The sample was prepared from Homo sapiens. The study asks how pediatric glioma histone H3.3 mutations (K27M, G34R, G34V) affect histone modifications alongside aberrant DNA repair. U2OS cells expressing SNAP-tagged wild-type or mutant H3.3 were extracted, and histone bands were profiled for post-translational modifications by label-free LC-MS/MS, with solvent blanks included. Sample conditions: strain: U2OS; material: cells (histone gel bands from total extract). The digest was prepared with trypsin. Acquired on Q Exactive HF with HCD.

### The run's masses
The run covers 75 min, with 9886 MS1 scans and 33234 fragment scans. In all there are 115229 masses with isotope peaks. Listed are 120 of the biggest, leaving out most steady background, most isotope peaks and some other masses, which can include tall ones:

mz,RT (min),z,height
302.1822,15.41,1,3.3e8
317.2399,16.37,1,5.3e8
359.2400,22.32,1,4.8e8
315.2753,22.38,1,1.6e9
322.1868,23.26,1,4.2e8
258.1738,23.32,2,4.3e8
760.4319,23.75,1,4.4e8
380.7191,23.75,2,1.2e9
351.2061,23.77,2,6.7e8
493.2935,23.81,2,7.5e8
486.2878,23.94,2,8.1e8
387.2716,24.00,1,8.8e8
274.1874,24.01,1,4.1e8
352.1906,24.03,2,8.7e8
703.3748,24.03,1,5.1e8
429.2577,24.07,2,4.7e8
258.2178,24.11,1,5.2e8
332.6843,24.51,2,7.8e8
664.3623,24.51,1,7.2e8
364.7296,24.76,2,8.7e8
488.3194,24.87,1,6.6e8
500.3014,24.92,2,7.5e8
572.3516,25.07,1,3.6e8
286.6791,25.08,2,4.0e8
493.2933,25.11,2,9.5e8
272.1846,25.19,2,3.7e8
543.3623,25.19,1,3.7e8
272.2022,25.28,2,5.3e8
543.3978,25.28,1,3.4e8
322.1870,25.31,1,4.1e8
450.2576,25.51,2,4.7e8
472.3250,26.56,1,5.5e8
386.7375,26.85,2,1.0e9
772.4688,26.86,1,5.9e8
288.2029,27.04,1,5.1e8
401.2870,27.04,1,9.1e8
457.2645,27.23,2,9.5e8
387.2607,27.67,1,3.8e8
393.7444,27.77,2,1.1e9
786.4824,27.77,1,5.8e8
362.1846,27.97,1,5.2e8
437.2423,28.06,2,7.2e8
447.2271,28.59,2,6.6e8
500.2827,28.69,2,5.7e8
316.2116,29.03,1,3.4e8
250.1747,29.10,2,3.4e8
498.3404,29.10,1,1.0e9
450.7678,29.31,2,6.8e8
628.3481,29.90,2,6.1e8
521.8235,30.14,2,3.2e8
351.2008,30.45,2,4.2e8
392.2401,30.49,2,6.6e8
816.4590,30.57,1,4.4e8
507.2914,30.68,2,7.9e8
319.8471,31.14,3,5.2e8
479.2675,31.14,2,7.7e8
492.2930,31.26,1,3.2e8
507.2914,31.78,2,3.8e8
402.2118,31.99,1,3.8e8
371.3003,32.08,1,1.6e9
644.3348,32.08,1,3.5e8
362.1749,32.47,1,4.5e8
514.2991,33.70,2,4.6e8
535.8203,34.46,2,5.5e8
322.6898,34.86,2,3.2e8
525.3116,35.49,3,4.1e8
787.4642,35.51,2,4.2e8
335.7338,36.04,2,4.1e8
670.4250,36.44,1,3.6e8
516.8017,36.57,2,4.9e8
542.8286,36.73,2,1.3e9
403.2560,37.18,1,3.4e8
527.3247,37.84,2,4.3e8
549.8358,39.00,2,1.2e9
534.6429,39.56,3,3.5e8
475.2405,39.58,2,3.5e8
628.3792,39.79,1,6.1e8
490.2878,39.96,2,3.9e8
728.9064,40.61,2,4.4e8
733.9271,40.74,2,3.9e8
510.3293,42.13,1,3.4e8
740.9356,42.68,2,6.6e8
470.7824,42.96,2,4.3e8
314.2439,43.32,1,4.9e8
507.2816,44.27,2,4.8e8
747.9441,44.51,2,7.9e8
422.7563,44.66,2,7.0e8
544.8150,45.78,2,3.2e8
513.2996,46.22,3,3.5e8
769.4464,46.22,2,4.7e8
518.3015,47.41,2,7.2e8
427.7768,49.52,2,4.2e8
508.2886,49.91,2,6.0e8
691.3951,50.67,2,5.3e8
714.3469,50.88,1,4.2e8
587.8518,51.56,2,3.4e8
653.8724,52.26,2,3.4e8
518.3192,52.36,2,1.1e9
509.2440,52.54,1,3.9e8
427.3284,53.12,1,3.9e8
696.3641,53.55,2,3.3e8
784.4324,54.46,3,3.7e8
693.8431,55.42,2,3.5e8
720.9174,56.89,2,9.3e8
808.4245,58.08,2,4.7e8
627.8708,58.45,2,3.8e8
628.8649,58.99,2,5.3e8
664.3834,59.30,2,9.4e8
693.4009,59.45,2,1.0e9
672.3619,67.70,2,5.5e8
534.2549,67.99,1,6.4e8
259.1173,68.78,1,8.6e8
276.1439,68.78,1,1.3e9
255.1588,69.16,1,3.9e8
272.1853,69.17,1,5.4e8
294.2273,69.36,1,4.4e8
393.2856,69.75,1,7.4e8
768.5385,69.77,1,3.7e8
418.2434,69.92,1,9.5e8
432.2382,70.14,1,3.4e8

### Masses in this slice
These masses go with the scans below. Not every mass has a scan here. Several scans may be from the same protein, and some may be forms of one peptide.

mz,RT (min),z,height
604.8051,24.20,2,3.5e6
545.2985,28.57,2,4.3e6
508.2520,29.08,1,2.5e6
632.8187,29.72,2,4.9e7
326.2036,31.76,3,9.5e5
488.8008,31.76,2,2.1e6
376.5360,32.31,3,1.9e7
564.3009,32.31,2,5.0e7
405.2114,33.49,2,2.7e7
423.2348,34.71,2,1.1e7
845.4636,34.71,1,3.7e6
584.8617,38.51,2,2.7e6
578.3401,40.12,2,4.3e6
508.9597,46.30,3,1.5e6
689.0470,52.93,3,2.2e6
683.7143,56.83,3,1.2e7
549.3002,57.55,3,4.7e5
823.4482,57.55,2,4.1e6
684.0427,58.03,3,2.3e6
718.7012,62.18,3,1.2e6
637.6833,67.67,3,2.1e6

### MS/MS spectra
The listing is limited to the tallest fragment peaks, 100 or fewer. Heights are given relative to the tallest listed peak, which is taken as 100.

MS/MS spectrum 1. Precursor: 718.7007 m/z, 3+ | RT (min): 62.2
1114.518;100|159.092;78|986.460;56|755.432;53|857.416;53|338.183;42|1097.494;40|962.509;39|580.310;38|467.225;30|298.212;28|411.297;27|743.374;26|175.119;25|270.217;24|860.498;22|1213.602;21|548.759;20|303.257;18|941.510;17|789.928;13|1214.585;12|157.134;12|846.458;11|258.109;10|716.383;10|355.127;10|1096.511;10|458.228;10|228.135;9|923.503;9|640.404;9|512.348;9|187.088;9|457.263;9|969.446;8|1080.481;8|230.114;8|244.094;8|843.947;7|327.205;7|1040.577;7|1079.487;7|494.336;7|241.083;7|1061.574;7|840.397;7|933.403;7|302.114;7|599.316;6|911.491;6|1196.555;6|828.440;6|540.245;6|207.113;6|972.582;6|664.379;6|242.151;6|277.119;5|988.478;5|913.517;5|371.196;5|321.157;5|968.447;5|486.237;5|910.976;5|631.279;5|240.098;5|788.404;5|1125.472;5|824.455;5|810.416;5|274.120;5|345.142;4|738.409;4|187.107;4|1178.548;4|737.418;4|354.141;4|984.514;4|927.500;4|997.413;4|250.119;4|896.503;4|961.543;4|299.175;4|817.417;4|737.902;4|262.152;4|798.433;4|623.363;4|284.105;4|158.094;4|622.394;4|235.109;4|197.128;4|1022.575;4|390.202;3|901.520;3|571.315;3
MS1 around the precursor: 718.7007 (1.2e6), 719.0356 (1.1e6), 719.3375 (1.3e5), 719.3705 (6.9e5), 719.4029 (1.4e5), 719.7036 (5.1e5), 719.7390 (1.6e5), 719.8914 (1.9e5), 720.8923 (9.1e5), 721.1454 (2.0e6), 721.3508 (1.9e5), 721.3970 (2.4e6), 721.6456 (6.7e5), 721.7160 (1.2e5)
Best hit: K[+56.0262]LLTQDWVQENYLEYR
Confidence: 70%
Alternative assignments: [+56.0262]-KLLTQDWVQENYLEYR (prob. 15%)
Positional isomers that this scan does not fully resolve.
Protein: Melanoma-associated antigen 4 (MAGEA4, P43358) (or a close relative)
Fragment assignments, taking the likeliest candidate: [(175.119, "y1"), (338.183, "y2"), (467.225, "y3"), (580.310, "y4"), (743.374, "y5"), (857.416, "y6"), (986.460, "y7"), (1114.518, "y8"), (298.212, "b2"), (411.297, "b3"), (512.348, "b4"), (640.404, "b5"), (755.432, "b6"), (941.510, "b7"), (1040.577, "b8"), (158.094, "y1-NH3"), (321.157, "y2-NH3"), (840.397, "y6-NH3"), (968.447, "y7-H2O"), (1096.511, "y8-H2O"), (1097.494, "y8-NH3"), (548.759, "y8-H2O++"), (1196.555, "y9-NH3"), (494.336, "b4-H2O"), (622.394, "b5-H2O"), (737.418, "b6-H2O"), (738.409, "b6-NH3"), (923.503, "b7-H2O"), (1022.575, "b8-H2O"), (157.134, "a1"), (270.217, "a2"), (913.517, "a7"), (228.135, "VQ internal"), (230.114, "TQ internal"), (240.098, "QE-H2O internal"), (244.094, "QD internal"), (258.109, "QE internal"), (274.120, "DW-CO internal"), (302.114, "DW internal"), (345.142, "TQD internal"), (458.228, "LTQD internal"), (159.092, "Imm-W")]

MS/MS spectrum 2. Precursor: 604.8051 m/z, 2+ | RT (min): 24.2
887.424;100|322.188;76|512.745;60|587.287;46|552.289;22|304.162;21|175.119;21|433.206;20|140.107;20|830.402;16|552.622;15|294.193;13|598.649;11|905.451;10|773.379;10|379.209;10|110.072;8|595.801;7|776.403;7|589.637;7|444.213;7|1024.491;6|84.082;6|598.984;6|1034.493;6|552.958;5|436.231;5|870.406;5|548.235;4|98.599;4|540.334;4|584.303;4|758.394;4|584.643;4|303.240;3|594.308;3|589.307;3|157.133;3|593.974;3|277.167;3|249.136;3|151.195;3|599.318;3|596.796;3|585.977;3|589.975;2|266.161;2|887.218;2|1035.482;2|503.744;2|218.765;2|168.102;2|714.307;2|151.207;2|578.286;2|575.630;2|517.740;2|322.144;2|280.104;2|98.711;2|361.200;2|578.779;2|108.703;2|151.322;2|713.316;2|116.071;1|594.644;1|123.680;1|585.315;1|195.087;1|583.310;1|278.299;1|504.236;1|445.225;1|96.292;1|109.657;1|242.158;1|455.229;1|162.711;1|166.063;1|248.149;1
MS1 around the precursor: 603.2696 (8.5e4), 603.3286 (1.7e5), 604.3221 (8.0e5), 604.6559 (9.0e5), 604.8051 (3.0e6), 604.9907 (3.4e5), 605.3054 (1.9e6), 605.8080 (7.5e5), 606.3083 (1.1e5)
Best hit: K[+56.0262]HGGPKDEER
Confidence: 80%
Alternative assignments: [+56.0262]-KHGGPKDEER (prob. 5%)
Positional isomers that this scan does not fully resolve.
Protein: Superoxide dismutase [Cu-Zn] (SOD1, P00441)
Fragment assignments, taking the likeliest candidate: [(175.119, "y1"), (304.162, "y2"), (433.206, "y3"), (548.235, "y4"), (773.379, "y6"), (830.402, "y7"), (887.424, "y8"), (444.213, "y8++"), (1024.491, "y9"), (512.745, "y9++"), (322.188, "b2"), (379.209, "b3"), (436.231, "b4"), (776.403, "b7"), (905.451, "b8"), (1034.493, "b9"), (503.744, "y9-H2O++"), (504.236, "y9-NH3++"), (361.200, "b3-H2O"), (758.394, "b7-H2O"), (157.133, "a1"), (294.193, "a2"), (595.801, "precursor-H2O++"), (195.087, "HG internal"), (84.082, "Imm-K-NH3"), (110.072, "Imm-H")]

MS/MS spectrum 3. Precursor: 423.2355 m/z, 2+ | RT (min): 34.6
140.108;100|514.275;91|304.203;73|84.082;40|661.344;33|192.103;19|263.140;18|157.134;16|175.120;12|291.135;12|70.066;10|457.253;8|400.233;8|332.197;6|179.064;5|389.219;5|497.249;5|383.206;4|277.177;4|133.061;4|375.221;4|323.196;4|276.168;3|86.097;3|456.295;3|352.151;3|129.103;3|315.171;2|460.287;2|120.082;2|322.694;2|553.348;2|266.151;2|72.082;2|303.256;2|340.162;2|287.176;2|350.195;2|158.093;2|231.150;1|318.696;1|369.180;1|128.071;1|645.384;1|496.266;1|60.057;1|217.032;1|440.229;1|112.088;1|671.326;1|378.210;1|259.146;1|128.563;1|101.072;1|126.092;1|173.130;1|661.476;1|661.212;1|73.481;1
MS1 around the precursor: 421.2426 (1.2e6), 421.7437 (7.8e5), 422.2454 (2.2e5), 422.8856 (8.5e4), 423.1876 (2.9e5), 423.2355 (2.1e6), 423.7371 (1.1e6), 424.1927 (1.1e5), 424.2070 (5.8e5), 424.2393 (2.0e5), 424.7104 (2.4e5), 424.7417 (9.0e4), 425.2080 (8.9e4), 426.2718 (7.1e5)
Best hit: K[+56.0262]FGGPGAR
Confidence: 90%
Protein: Small ribosomal subunit protein uS9 (RPS16, P62249)
Fragment assignments: [(175.120, "y1"), (400.233, "y4"), (457.253, "y5"), (514.275, "y6"), (661.344, "y7"), (332.197, "b2"), (389.219, "b3"), (158.093, "y1-NH3"), (383.206, "y4-NH3"), (440.229, "y5-NH3"), (497.249, "y6-NH3"), (315.171, "b2-NH3"), (157.134, "a1"), (304.203, "a2"), (70.066, "Imm-P"), (112.088, "Imm-R-NH3"), (120.082, "Imm-F")]

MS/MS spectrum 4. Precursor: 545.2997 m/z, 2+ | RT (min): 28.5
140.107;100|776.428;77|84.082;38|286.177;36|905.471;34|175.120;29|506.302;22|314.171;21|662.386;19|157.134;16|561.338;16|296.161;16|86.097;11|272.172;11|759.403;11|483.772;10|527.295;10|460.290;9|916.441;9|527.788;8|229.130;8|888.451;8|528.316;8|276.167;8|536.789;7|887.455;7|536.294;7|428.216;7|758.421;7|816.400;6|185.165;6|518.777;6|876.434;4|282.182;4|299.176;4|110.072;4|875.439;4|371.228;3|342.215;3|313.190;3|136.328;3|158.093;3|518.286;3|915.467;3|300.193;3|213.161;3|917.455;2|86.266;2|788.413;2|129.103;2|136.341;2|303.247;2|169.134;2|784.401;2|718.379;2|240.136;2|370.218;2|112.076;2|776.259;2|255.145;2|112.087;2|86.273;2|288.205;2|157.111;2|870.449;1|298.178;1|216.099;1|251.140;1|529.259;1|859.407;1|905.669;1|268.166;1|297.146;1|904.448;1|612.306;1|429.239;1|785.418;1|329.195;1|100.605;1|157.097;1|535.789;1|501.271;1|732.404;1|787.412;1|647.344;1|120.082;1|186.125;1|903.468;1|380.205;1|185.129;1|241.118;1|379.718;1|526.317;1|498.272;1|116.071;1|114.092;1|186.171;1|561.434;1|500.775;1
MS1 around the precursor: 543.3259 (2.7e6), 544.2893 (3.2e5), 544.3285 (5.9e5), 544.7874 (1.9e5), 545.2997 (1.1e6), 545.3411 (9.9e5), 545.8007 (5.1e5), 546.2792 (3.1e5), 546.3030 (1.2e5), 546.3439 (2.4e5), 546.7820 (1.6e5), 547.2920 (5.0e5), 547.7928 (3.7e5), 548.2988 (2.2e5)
Best hit: K[+56.0262]ENTTK[+56.0262]TR
Confidence: 80%
Alternative assignments: [+56.0262]-KENTTK[+56.0262]TR (prob. 10%)
Positional isomers that this scan does not fully resolve.
Protein: Protein CMSS1 (CMSS1, Q9BQ75)
Fragment assignments, taking the likeliest candidate: [(175.120, "y1"), (276.167, "y2"), (460.290, "y3"), (561.338, "y4"), (662.386, "y5"), (776.428, "y6"), (905.471, "y7"), (314.171, "b2"), (428.216, "b3"), (529.259, "b4"), (158.093, "y1-NH3"), (758.421, "y6-H2O"), (759.403, "y6-NH3"), (380.205, "y6-NH3++"), (887.455, "y7-H2O"), (888.451, "y7-NH3"), (296.161, "b2-H2O"), (297.146, "b2-NH3"), (612.306, "b5-H2O"), (157.134, "a1"), (286.177, "a2"), (501.271, "a4"), (536.294, "precursor-H2O++"), (536.789, "precursor-NH3++"), (216.099, "NT internal"), (112.087, "Imm-R-NH3")]

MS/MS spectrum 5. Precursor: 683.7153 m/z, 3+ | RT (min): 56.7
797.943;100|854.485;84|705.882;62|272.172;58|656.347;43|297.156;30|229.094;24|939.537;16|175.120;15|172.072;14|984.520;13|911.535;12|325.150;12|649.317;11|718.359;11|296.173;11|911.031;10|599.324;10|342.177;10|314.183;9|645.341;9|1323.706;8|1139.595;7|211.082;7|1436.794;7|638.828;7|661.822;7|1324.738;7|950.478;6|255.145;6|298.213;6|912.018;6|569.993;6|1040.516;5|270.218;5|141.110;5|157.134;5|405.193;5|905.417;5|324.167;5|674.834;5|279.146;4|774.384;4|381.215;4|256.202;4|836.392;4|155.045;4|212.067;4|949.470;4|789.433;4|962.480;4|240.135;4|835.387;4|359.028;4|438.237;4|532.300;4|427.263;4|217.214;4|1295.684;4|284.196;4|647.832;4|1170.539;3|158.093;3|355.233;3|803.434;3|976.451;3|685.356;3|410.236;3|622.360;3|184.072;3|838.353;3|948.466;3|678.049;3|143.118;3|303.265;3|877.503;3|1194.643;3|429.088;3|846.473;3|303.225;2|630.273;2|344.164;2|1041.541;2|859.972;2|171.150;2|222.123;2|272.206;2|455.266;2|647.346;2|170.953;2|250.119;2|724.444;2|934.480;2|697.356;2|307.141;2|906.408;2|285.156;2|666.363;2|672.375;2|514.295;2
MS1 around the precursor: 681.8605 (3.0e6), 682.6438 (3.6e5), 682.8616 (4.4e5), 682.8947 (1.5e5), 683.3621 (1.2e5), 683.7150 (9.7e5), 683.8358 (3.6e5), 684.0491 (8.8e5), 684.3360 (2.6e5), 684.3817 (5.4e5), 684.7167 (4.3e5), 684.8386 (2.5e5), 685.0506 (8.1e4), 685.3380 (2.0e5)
Best hit: GNGLIK[+56.0262]VNGRPLEMIEPR
Confidence: 90%
Protein: Small ribosomal subunit protein uS9 (RPS16, P62249)
Fragment assignments: [(175.120, "y1"), (272.172, "y2"), (514.295, "y4"), (645.341, "y5"), (774.384, "y6"), (984.520, "y8"), (599.324, "y10++"), (656.347, "y11++"), (705.882, "y12++"), (797.943, "y13++"), (854.485, "y14++"), (911.031, "y15++"), (939.537, "y16++"), (172.072, "b2"), (229.094, "b3"), (342.177, "b4"), (455.266, "b5"), (158.093, "y1-NH3"), (255.145, "y2-NH3"), (647.346, "y11-H2O++"), (647.832, "y11-NH3++"), (789.433, "y13-NH3++"), (155.045, "b2-NH3"), (211.082, "b3-H2O"), (212.067, "b3-NH3"), (324.167, "b4-H2O"), (325.150, "b4-NH3"), (438.237, "b5-NH3"), (622.360, "b6-NH3"), (314.183, "a4"), (256.202, "K[+56.0262]V-CO internal"), (270.218, "IK[+56.0262]-CO internal"), (284.196, "K[+56.0262]V internal"), (285.156, "NGL internal"), (298.213, "IK[+56.0262] internal"), (911.535, "y15++ isotope")]

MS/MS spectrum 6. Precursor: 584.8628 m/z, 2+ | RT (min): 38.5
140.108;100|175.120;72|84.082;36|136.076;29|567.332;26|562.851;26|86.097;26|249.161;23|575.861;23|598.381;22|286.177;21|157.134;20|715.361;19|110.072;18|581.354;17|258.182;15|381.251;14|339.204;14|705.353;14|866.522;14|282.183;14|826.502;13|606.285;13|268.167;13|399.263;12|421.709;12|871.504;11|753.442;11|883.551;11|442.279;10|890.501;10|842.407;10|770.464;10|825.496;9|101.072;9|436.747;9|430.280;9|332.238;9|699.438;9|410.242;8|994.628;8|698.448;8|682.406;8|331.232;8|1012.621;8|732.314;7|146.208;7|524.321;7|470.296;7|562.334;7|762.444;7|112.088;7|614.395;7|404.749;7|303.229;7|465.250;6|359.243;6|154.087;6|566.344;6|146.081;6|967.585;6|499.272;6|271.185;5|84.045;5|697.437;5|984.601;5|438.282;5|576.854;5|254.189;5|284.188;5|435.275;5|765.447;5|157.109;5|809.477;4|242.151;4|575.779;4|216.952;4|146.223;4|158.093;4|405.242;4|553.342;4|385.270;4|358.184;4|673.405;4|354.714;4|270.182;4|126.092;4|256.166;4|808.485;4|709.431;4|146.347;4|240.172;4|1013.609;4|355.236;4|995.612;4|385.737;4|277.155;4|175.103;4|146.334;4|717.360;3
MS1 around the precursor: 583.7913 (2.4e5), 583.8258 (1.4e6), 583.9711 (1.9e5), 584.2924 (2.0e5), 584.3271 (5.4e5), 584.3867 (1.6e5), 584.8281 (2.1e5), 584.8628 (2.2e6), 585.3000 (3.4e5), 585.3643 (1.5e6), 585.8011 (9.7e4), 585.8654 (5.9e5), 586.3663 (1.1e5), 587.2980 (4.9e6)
Best hit: K[+56.0262]TLATPAVRR
Confidence: 80%
Alternative assignments: [+56.0262]-KTLATPAVRR (prob. 10%)
Positional isomers that this scan does not fully resolve.
Protein: Lipoamide acyltransferase component of branched-chain alpha-keto acid dehydrogenase complex, mitochondrial (DBT, P11182)
Fragment assignments, taking the likeliest candidate: [(175.120, "y1"), (598.381, "y5"), (699.438, "y6"), (770.464, "y7"), (385.737, "y7++"), (883.551, "y8"), (442.279, "y8++"), (984.601, "y9"), (286.177, "b2"), (399.263, "b3"), (470.296, "b4"), (157.109, "y1-H2O"), (158.093, "y1-NH3"), (581.354, "y5-NH3"), (682.406, "y6-NH3"), (753.442, "y7-NH3"), (866.522, "y8-NH3"), (268.167, "b2-H2O"), (381.251, "b3-H2O"), (553.342, "b5-H2O"), (157.134, "a1"), (258.182, "a2"), (575.861, "precursor-H2O++"), (86.097, "Imm-L/I"), (112.088, "Imm-R-NH3")]

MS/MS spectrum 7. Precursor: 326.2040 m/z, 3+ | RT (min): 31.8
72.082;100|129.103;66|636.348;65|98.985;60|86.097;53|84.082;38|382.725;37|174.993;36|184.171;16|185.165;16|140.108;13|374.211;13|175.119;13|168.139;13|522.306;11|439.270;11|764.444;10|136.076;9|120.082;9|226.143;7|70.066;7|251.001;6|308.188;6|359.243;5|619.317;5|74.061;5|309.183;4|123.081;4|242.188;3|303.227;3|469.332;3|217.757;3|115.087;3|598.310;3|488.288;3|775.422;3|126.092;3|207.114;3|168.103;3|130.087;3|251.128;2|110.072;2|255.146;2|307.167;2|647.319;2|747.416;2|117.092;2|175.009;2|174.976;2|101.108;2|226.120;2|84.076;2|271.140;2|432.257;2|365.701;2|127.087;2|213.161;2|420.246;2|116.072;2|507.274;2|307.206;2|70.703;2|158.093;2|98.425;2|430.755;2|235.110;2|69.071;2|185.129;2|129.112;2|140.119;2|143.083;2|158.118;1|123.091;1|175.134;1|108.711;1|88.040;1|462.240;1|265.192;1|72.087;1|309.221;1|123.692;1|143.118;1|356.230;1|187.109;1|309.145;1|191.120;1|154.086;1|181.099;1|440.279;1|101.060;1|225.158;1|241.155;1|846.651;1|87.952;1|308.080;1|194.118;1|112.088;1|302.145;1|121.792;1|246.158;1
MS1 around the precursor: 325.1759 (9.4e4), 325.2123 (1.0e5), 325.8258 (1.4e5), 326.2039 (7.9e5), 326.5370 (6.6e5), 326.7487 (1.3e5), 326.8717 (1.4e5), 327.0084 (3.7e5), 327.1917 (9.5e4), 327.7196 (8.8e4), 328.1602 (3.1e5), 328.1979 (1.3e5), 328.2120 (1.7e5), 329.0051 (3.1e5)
Best hit: VIKNYK[+56.0262]R
Confidence: 90%
Protein: Melanoma-associated antigen 4 (MAGEA4, P43358) (or a close relative)
Fragment assignments: [(175.119, "y1"), (359.243, "y2"), (522.306, "y3"), (636.348, "y4"), (764.444, "y5"), (382.725, "y5++"), (439.270, "y6++"), (213.161, "b2"), (158.093, "y1-NH3"), (619.317, "y4-NH3"), (747.416, "y5-NH3"), (374.211, "y5-NH3++"), (430.755, "y6-NH3++"), (185.165, "a2"), (242.188, "IK internal"), (356.230, "IKN internal"), (462.240, "NYK[+56.0262] internal"), (72.082, "Imm-V"), (84.082, "Imm-K-NH3"), (86.097, "Imm-L/I"), (101.108, "Imm-K"), (112.088, "Imm-R-NH3"), (136.076, "Imm-Y")]

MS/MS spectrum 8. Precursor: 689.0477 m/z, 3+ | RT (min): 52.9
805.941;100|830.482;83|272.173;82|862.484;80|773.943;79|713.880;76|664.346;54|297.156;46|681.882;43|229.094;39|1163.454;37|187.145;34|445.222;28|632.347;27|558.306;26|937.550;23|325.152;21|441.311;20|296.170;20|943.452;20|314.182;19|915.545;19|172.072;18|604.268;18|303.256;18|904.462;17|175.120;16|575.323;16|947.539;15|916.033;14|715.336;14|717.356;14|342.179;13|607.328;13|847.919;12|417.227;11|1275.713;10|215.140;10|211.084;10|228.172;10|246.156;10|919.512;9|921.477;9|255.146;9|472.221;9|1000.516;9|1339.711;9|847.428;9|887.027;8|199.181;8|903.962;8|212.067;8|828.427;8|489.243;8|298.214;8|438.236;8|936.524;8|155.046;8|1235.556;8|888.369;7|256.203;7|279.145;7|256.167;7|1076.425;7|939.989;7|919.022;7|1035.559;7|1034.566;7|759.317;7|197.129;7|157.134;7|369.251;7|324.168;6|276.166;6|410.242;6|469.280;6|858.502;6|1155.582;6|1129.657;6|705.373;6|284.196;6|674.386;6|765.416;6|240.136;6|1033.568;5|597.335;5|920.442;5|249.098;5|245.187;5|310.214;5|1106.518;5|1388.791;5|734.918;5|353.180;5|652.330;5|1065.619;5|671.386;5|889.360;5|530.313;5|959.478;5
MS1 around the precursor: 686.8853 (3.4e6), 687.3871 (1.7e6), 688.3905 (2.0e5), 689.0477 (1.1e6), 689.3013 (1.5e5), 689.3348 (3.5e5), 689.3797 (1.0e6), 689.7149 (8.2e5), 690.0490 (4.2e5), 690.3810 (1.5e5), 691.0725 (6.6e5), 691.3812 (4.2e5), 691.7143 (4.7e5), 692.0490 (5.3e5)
Relative to scan 5, this peptide measures about 16.00 Da heavier. Shared peaks include scan 5's b2, b3, b4, y1 and y2. Shifted by that mass, divided by the ion's charge: scan 5's y8 to 1000.516, y10++ to 607.328, y11++ to 664.346, y12++ to 713.880, y13++ to 805.941.
Best hit: GNGLIK[+56.0262]VNGRPLEM[+15.9949]IEPR
Confidence: 90%
Protein: Small ribosomal subunit protein uS9 (RPS16, P62249)
Fragment assignments: [(175.120, "y1"), (272.173, "y2"), (1000.516, "y8"), (607.328, "y10++"), (664.346, "y11++"), (713.880, "y12++"), (805.941, "y13++"), (862.484, "y14++"), (919.022, "y15++"), (947.539, "y16++"), (172.072, "b2"), (229.094, "b3"), (342.179, "b4"), (1065.619, "b10"), (255.146, "y2-NH3"), (597.335, "y5-CH4SO"), (936.524, "y8-CH4SO"), (575.323, "y10-CH4SO++"), (632.347, "y11-CH4SO++"), (681.882, "y12-CH4SO++"), (705.373, "y12-NH3++"), (773.943, "y13-CH4SO++"), (830.482, "y14-CH4SO++"), (887.027, "y15-CH4SO++"), (155.046, "b2-NH3"), (211.084, "b3-H2O"), (212.067, "b3-NH3"), (324.168, "b4-H2O"), (325.152, "b4-NH3"), (438.236, "b5-NH3"), (314.182, "a4"), (284.196, "GLI internal")]

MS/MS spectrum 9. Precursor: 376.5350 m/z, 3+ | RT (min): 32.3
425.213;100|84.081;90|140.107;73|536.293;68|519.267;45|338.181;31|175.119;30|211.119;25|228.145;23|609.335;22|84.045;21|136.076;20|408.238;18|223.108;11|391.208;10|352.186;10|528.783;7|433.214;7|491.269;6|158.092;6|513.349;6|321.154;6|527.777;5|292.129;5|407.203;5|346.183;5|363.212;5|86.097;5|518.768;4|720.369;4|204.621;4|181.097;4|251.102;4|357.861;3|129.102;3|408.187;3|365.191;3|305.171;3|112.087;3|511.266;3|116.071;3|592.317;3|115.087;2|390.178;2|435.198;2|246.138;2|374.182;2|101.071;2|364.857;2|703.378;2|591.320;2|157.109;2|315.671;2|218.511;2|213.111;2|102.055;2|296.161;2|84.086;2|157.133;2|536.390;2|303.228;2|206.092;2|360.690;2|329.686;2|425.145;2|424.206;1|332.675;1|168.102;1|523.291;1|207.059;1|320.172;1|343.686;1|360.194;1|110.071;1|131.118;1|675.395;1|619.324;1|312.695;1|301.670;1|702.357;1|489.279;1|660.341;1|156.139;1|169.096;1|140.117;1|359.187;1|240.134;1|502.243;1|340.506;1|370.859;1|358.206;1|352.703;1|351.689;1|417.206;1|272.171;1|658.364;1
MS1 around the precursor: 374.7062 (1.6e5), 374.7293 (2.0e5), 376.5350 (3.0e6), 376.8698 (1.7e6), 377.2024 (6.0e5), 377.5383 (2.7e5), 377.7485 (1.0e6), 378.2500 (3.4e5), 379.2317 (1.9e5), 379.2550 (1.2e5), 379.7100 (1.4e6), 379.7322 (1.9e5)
Best hit: ARYQK[+56.0262]SYR
Confidence: 90%
Protein: Small ribosomal subunit protein uS9 (RPS16, P62249)
Fragment assignments: [(175.119, "y1"), (338.181, "y2"), (425.213, "y3"), (213.111, "y3++"), (609.335, "y4"), (305.171, "y4++"), (528.783, "y7++"), (228.145, "b2"), (391.208, "b3"), (519.267, "b4"), (157.109, "y1-H2O"), (158.092, "y1-NH3"), (320.172, "y2-H2O"), (321.154, "y2-NH3"), (407.203, "y3-H2O"), (408.187, "y3-NH3"), (591.320, "y4-H2O"), (720.369, "y5-NH3"), (360.194, "y5-H2O++"), (360.690, "y5-NH3++"), (211.119, "b2-NH3"), (374.182, "b3-NH3"), (502.243, "b4-NH3"), (343.686, "b5-NH3++"), (363.212, "a3"), (491.269, "a4"), (370.859, "precursor-NH3+++"), (223.108, "SY-CO internal"), (251.102, "SY internal"), (292.129, "YQ internal"), (84.045, "Imm-Q-NH3"), (101.071, "Imm-Q"), (112.087, "Imm-R-NH3"), (136.076, "Imm-Y")]

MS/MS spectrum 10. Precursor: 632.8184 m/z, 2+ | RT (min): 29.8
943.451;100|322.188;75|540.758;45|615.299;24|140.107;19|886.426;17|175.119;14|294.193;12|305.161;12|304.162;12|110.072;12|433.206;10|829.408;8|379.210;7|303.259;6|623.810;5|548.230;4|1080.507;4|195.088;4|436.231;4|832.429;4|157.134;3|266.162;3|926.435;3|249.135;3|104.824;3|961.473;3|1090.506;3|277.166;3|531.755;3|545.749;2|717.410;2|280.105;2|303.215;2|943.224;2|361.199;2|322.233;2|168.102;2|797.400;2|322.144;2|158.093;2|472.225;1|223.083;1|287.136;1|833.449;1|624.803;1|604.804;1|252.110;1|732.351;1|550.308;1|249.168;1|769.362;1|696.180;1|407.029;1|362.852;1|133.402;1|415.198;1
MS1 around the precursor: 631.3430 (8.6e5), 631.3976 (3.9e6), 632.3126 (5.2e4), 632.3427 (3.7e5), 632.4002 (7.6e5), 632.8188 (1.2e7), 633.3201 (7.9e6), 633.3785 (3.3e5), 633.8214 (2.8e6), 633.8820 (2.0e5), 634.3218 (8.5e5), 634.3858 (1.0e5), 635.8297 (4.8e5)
Best hit: K[+56.0262]HGGPK[+56.0262]DEER
Confidence: 70%
Alternative assignments: [+56.0262]-KHGGPK[+56.0262]DEER (prob. 15%)
Positional isomers that this scan does not fully resolve.
Protein: Superoxide dismutase [Cu-Zn] (SOD1, P00441)
Fragment assignments, taking the likeliest candidate: [(175.119, "y1"), (304.162, "y2"), (433.206, "y3"), (548.230, "y4"), (732.351, "y5"), (829.408, "y6"), (886.426, "y7"), (943.451, "y8"), (472.225, "y8++"), (1080.507, "y9"), (540.758, "y9++"), (322.188, "b2"), (379.210, "b3"), (436.231, "b4"), (717.410, "b6"), (832.429, "b7"), (961.473, "b8"), (1090.506, "b9"), (158.093, "y1-NH3"), (287.136, "y2-NH3"), (415.198, "y3-H2O"), (926.435, "y8-NH3"), (531.755, "y9-H2O++"), (305.161, "b2-NH3"), (361.199, "b3-H2O"), (157.134, "a1"), (294.193, "a2"), (623.810, "precursor-H2O++"), (195.088, "HG internal"), (252.110, "HGG internal"), (110.072, "Imm-H")]

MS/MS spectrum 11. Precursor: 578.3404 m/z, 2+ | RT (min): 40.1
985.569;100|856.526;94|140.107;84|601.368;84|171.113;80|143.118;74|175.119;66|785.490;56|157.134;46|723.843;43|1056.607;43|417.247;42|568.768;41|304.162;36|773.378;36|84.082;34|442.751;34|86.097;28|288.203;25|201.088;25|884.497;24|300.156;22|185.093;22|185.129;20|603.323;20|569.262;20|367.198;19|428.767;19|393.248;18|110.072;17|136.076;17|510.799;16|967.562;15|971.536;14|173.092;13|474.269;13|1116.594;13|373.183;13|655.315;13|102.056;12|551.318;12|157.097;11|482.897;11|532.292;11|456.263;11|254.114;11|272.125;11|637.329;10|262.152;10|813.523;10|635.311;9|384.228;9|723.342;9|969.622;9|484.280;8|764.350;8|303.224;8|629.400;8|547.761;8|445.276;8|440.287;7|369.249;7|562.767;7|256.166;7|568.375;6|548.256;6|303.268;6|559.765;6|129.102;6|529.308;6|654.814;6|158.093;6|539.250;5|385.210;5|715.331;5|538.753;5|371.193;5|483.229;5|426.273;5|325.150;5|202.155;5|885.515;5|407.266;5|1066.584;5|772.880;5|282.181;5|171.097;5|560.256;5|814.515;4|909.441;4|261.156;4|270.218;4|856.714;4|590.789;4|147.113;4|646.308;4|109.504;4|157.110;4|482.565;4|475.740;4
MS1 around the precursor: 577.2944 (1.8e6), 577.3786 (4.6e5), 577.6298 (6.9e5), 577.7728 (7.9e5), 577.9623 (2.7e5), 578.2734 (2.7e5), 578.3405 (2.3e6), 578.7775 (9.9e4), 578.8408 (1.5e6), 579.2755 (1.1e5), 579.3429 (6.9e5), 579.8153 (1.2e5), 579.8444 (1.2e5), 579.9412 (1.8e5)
Best hit: VAEAK[+56.0262]K[+56.0262]IER
Confidence: 90%
Protein: Probable U3 small nucleolar RNA-associated protein 11 (UTP11, Q9Y3A2)
Fragment assignments: [(175.119, "y1"), (304.162, "y2"), (417.247, "y3"), (601.368, "y4"), (785.490, "y5"), (393.248, "y5++"), (856.526, "y6"), (428.767, "y6++"), (985.569, "y7"), (1056.607, "y8"), (171.113, "b2"), (300.156, "b3"), (371.193, "b4"), (157.110, "y1-H2O"), (158.093, "y1-NH3"), (967.562, "y7-H2O"), (484.280, "y7-H2O++"), (143.118, "a2"), (173.092, "AE-CO internal"), (201.088, "AE internal"), (254.114, "AEA-H2O internal"), (256.166, "AK[+56.0262] internal"), (272.125, "AEA internal"), (367.198, "EAK[+56.0262]-H2O internal"), (369.249, "K[+56.0262]K[+56.0262] internal"), (385.210, "EAK[+56.0262] internal"), (440.287, "AK[+56.0262]K[+56.0262] internal"), (86.097, "Imm-L/I"), (102.056, "Imm-E")]

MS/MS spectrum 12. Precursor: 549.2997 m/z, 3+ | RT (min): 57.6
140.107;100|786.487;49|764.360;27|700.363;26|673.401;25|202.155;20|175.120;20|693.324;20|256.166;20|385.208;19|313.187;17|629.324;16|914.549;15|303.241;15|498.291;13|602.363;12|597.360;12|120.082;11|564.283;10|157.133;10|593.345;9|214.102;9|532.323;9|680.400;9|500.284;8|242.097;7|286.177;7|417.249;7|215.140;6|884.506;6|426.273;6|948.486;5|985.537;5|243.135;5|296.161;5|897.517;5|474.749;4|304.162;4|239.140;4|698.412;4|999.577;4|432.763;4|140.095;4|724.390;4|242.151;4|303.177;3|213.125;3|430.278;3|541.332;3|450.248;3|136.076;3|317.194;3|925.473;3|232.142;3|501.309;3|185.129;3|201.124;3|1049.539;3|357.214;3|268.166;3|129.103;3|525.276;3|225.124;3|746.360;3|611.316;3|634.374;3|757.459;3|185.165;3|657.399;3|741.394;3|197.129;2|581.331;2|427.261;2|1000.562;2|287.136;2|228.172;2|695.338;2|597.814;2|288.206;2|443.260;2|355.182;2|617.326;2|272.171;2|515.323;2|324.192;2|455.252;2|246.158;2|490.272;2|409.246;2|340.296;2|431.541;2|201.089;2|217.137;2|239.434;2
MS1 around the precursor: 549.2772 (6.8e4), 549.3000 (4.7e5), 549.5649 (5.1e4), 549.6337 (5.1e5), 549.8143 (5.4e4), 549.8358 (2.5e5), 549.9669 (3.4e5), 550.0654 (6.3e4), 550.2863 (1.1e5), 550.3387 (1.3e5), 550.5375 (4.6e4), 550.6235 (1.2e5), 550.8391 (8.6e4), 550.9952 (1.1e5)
Best hit: AK[+56.0262]ELVTK[+56.0262]AEM[+15.9949]LER
Confidence: 90%
Protein: Melanoma-associated antigen 4 (MAGEA4, P43358)
Fragment assignments: [(175.120, "y1"), (304.162, "y2"), (417.249, "y3"), (564.283, "y4"), (693.324, "y5"), (764.360, "y6"), (948.486, "y7"), (474.749, "y7++"), (1049.539, "y8"), (525.276, "y8++"), (256.166, "b2"), (385.208, "b3"), (498.291, "b4"), (597.360, "b5"), (698.412, "b6"), (287.136, "y2-NH3"), (500.284, "y4-CH4SO"), (629.324, "y5-CH4SO"), (700.363, "y6-CH4SO"), (746.360, "y6-H2O"), (985.537, "y8-CH4SO"), (239.140, "b2-NH3"), (680.400, "b6-H2O"), (432.763, "b7-H2O++"), (228.172, "a2"), (357.214, "a3")]

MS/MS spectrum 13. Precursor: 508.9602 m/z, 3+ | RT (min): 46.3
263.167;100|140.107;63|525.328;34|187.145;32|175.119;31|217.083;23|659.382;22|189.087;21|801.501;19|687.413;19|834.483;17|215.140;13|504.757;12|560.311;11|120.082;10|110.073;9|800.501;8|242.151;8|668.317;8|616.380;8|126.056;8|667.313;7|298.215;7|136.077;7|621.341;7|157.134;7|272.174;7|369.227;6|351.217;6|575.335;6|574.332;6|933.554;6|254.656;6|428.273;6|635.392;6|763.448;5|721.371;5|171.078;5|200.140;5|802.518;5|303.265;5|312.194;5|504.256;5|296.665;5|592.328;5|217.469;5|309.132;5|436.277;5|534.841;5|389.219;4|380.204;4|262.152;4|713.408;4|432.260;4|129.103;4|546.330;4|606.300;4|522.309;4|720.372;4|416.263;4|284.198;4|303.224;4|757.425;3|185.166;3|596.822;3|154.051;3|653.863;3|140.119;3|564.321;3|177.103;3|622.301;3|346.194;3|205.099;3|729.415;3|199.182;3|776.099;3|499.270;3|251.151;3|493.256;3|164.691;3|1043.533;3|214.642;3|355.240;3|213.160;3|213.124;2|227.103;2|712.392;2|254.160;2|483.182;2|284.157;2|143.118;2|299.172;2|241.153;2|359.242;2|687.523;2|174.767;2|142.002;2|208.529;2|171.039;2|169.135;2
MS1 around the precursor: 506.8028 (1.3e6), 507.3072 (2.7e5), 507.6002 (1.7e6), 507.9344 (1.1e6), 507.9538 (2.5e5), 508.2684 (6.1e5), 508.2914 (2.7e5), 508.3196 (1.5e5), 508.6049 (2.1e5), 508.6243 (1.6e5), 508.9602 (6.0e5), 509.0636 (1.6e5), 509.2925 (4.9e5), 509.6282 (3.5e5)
Best hit: VK[+56.0262]GGGHVAQIYAIR
Confidence: 40%
Alternative assignments: something else (prob. 60%)
Protein: Small ribosomal subunit protein uS9 (RPS16, P62249), if the peptide is right
Fragment assignments: [(175.119, "y1"), (359.242, "y3"), (522.309, "y4"), (635.392, "y5"), (763.448, "y6"), (834.483, "y7"), (933.554, "y8"), (564.321, "y10++"), (621.341, "y12++"), (713.408, "y13++"), (284.198, "b2"), (592.328, "b6"), (296.665, "b6++"), (346.194, "b7++"), (110.073, "Imm-H"), (136.077, "Imm-Y")]

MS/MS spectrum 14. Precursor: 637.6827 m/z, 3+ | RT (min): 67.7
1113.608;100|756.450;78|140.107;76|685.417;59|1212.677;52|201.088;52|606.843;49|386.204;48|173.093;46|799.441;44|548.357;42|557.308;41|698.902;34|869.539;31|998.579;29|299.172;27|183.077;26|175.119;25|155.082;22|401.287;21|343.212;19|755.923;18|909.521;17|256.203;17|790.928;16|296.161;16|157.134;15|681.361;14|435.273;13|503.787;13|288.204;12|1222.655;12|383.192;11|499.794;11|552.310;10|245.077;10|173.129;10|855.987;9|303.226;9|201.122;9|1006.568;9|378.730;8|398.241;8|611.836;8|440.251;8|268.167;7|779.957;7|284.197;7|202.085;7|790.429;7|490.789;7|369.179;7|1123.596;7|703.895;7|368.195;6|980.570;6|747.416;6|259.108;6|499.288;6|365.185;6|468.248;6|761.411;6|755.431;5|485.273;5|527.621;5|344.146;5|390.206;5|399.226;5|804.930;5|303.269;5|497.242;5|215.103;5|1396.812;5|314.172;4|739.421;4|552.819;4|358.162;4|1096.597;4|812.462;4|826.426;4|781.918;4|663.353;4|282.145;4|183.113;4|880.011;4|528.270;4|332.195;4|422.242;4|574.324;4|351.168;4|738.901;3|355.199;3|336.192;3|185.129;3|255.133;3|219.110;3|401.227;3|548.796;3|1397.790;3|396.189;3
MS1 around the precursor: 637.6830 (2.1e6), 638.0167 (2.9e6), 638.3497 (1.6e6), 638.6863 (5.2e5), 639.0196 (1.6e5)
Best hit: EALSNK[+56.0262]VDELAHFLLR
Confidence: 90%
Protein: Melanoma-associated antigen 4 (MAGEA4, P43358)
Fragment assignments: [(175.119, "y1"), (288.204, "y2"), (401.287, "y3"), (548.357, "y4"), (685.417, "y5"), (343.212, "y5++"), (756.450, "y6"), (378.730, "y6++"), (869.539, "y7"), (435.273, "y7++"), (998.579, "y8"), (499.794, "y8++"), (1113.608, "y9"), (557.308, "y9++"), (1212.677, "y10"), (606.843, "y10++"), (698.902, "y11++"), (755.923, "y12++"), (799.441, "y13++"), (855.987, "y14++"), (201.088, "b2"), (314.172, "b3"), (739.421, "y6-NH3"), (980.570, "y8-H2O"), (490.789, "y8-H2O++"), (548.796, "y9-NH3++"), (747.416, "y12-NH3++"), (790.429, "y13-H2O++"), (790.928, "y13-NH3++"), (183.077, "b2-H2O"), (296.161, "b3-H2O"), (383.192, "b4-H2O"), (497.242, "b5-H2O"), (681.361, "b6-H2O"), (173.093, "a2"), (157.134, "AL-CO internal"), (173.129, "LS-CO internal"), (183.113, "LS-H2O internal"), (185.129, "AL internal"), (201.122, "LS internal"), (215.103, "VD internal"), (245.077, "DE internal"), (256.203, "K[+56.0262]V-CO internal"), (284.197, "K[+56.0262]V internal"), (299.172, "NK[+56.0262] internal"), (344.146, "VDE internal"), (358.162, "DEL internal"), (368.195, "SNK[+56.0262]-H2O internal"), (386.204, "SNK[+56.0262] internal"), (398.241, "NK[+56.0262]V internal"), (399.226, "K[+56.0262]VD internal"), (485.273, "SNK[+56.0262]V internal"), (499.288, "LSNK[+56.0262] internal"), (528.270, "K[+56.0262]VDE internal")]

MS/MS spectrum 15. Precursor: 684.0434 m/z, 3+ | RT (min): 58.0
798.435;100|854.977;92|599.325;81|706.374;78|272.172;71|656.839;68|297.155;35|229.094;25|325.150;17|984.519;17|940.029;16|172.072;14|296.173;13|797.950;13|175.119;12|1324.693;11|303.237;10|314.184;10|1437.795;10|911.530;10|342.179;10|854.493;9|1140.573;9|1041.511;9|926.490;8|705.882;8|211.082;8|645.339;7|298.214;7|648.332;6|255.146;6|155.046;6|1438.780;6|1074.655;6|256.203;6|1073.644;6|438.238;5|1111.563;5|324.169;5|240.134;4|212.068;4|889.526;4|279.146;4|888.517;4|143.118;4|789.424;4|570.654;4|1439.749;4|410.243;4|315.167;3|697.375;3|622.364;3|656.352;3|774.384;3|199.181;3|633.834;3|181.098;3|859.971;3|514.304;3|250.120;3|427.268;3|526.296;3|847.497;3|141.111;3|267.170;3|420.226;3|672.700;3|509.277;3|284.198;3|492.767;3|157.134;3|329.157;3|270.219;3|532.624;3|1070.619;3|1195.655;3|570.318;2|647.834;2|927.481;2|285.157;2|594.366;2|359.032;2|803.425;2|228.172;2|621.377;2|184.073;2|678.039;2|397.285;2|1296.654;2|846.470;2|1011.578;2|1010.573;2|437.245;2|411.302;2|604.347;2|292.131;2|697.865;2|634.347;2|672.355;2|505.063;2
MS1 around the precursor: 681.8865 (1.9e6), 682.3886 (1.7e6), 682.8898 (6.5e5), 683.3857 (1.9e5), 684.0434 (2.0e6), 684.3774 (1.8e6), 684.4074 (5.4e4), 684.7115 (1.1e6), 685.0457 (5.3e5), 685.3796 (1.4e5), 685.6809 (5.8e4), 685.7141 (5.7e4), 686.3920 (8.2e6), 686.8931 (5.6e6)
Relative to scan 5, the neutral mass is about 0.98 Da heavier. Shared peaks include scan 5's y2, y4, y5, y6, y8, y10++, y11++ and y12++. Moved by the same mass, divided by the ion's charge: scan 5's y13++ to 798.435, y14++ to 854.977, y15++ to 911.530, y16++ to 940.029.
Best hit: GNGLIK[+57.0215]VNGRPLEMIEPR
Confidence: 90%
Protein: Small ribosomal subunit protein uS9 (RPS16, P62249)
Fragment assignments: [(175.119, "y1"), (272.172, "y2"), (514.304, "y4"), (645.339, "y5"), (774.384, "y6"), (984.519, "y8"), (492.767, "y8++"), (599.325, "y10++"), (656.352, "y11++"), (705.882, "y12++"), (798.435, "y13++"), (854.977, "y14++"), (911.530, "y15++"), (940.029, "y16++"), (172.072, "b2"), (229.094, "b3"), (342.179, "b4"), (255.146, "y2-NH3"), (647.834, "y11-NH3++"), (697.375, "y12-NH3++"), (789.424, "y13-H2O++"), (846.470, "y14-NH3++"), (155.046, "b2-NH3"), (211.082, "b3-H2O"), (212.068, "b3-NH3"), (324.169, "b4-H2O"), (325.150, "b4-NH3"), (437.245, "b5-H2O"), (438.238, "b5-NH3"), (622.364, "b6-H2O"), (314.184, "a4"), (678.039, "precursor-H2O+++"), (284.198, "GLI internal"), (285.157, "NGL internal")]

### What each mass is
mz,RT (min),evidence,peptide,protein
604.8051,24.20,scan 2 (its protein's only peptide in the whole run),K[+56.0262]HGGPKDEER (site uncertain),SOD1 (rests on one peptide)
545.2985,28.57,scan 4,K[+56.0262]ENTTK[+56.0262]TR (site uncertain),CMSS1
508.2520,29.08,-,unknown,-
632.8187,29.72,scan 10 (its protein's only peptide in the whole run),K[+56.0262]HGGPK[+56.0262]DEER (site uncertain),SOD1 (rests on one peptide)
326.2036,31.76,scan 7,VIKNYK[+56.0262]R,MAGEA4 (or a close relative)
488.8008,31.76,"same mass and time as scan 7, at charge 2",VIKNYK[+56.0262]R,MAGEA4 (or a close relative)
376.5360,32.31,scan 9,ARYQK[+56.0262]SYR,RPS16
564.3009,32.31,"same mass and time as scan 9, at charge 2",ARYQK[+56.0262]SYR,RPS16
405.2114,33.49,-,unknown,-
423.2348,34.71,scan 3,K[+56.0262]FGGPGAR,RPS16
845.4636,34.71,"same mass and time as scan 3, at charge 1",K[+56.0262]FGGPGAR,RPS16
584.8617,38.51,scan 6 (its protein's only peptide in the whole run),K[+56.0262]TLATPAVRR (site uncertain),DBT (rests on one peptide)
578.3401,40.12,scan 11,VAEAK[+56.0262]K[+56.0262]IER,UTP11
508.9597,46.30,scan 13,VK[+56.0262]GGGHVAQIYAIR (only a guess),"RPS16, if the peptide is right"
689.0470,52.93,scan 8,GNGLIK[+56.0262]VNGRPLEM[+15.9949]IEPR,RPS16
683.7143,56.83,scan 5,GNGLIK[+56.0262]VNGRPLEMIEPR,RPS16
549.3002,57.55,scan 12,AK[+56.0262]ELVTK[+56.0262]AEM[+15.9949]LER,MAGEA4
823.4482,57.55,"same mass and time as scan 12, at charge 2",AK[+56.0262]ELVTK[+56.0262]AEM[+15.9949]LER,MAGEA4
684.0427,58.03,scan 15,GNGLIK[+57.0215]VNGRPLEMIEPR,RPS16
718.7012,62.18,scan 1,K[+56.0262]LLTQDWVQENYLEYR (site uncertain),MAGEA4 (or a close relative)
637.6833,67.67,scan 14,EALSNK[+56.0262]VDELAHFLLR,MAGEA4

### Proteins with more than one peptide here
- Scans 1, 7, 12 and 14: 4 peptides of Melanoma-associated antigen 4 (MAGEA4, P43358). These scans cover residues 108-123, 127-146 and 245-260 of its 317 residues. 2 of the peptides could also come from a close relative.
- Scans 3, 5, 8, 9 and 15: 3 peptides of Small ribosomal subunit protein uS9 (RPS16, P62249). These scans cover residues 28-45 and 131-146 of its 146 residues. Scan 13 may belong here too.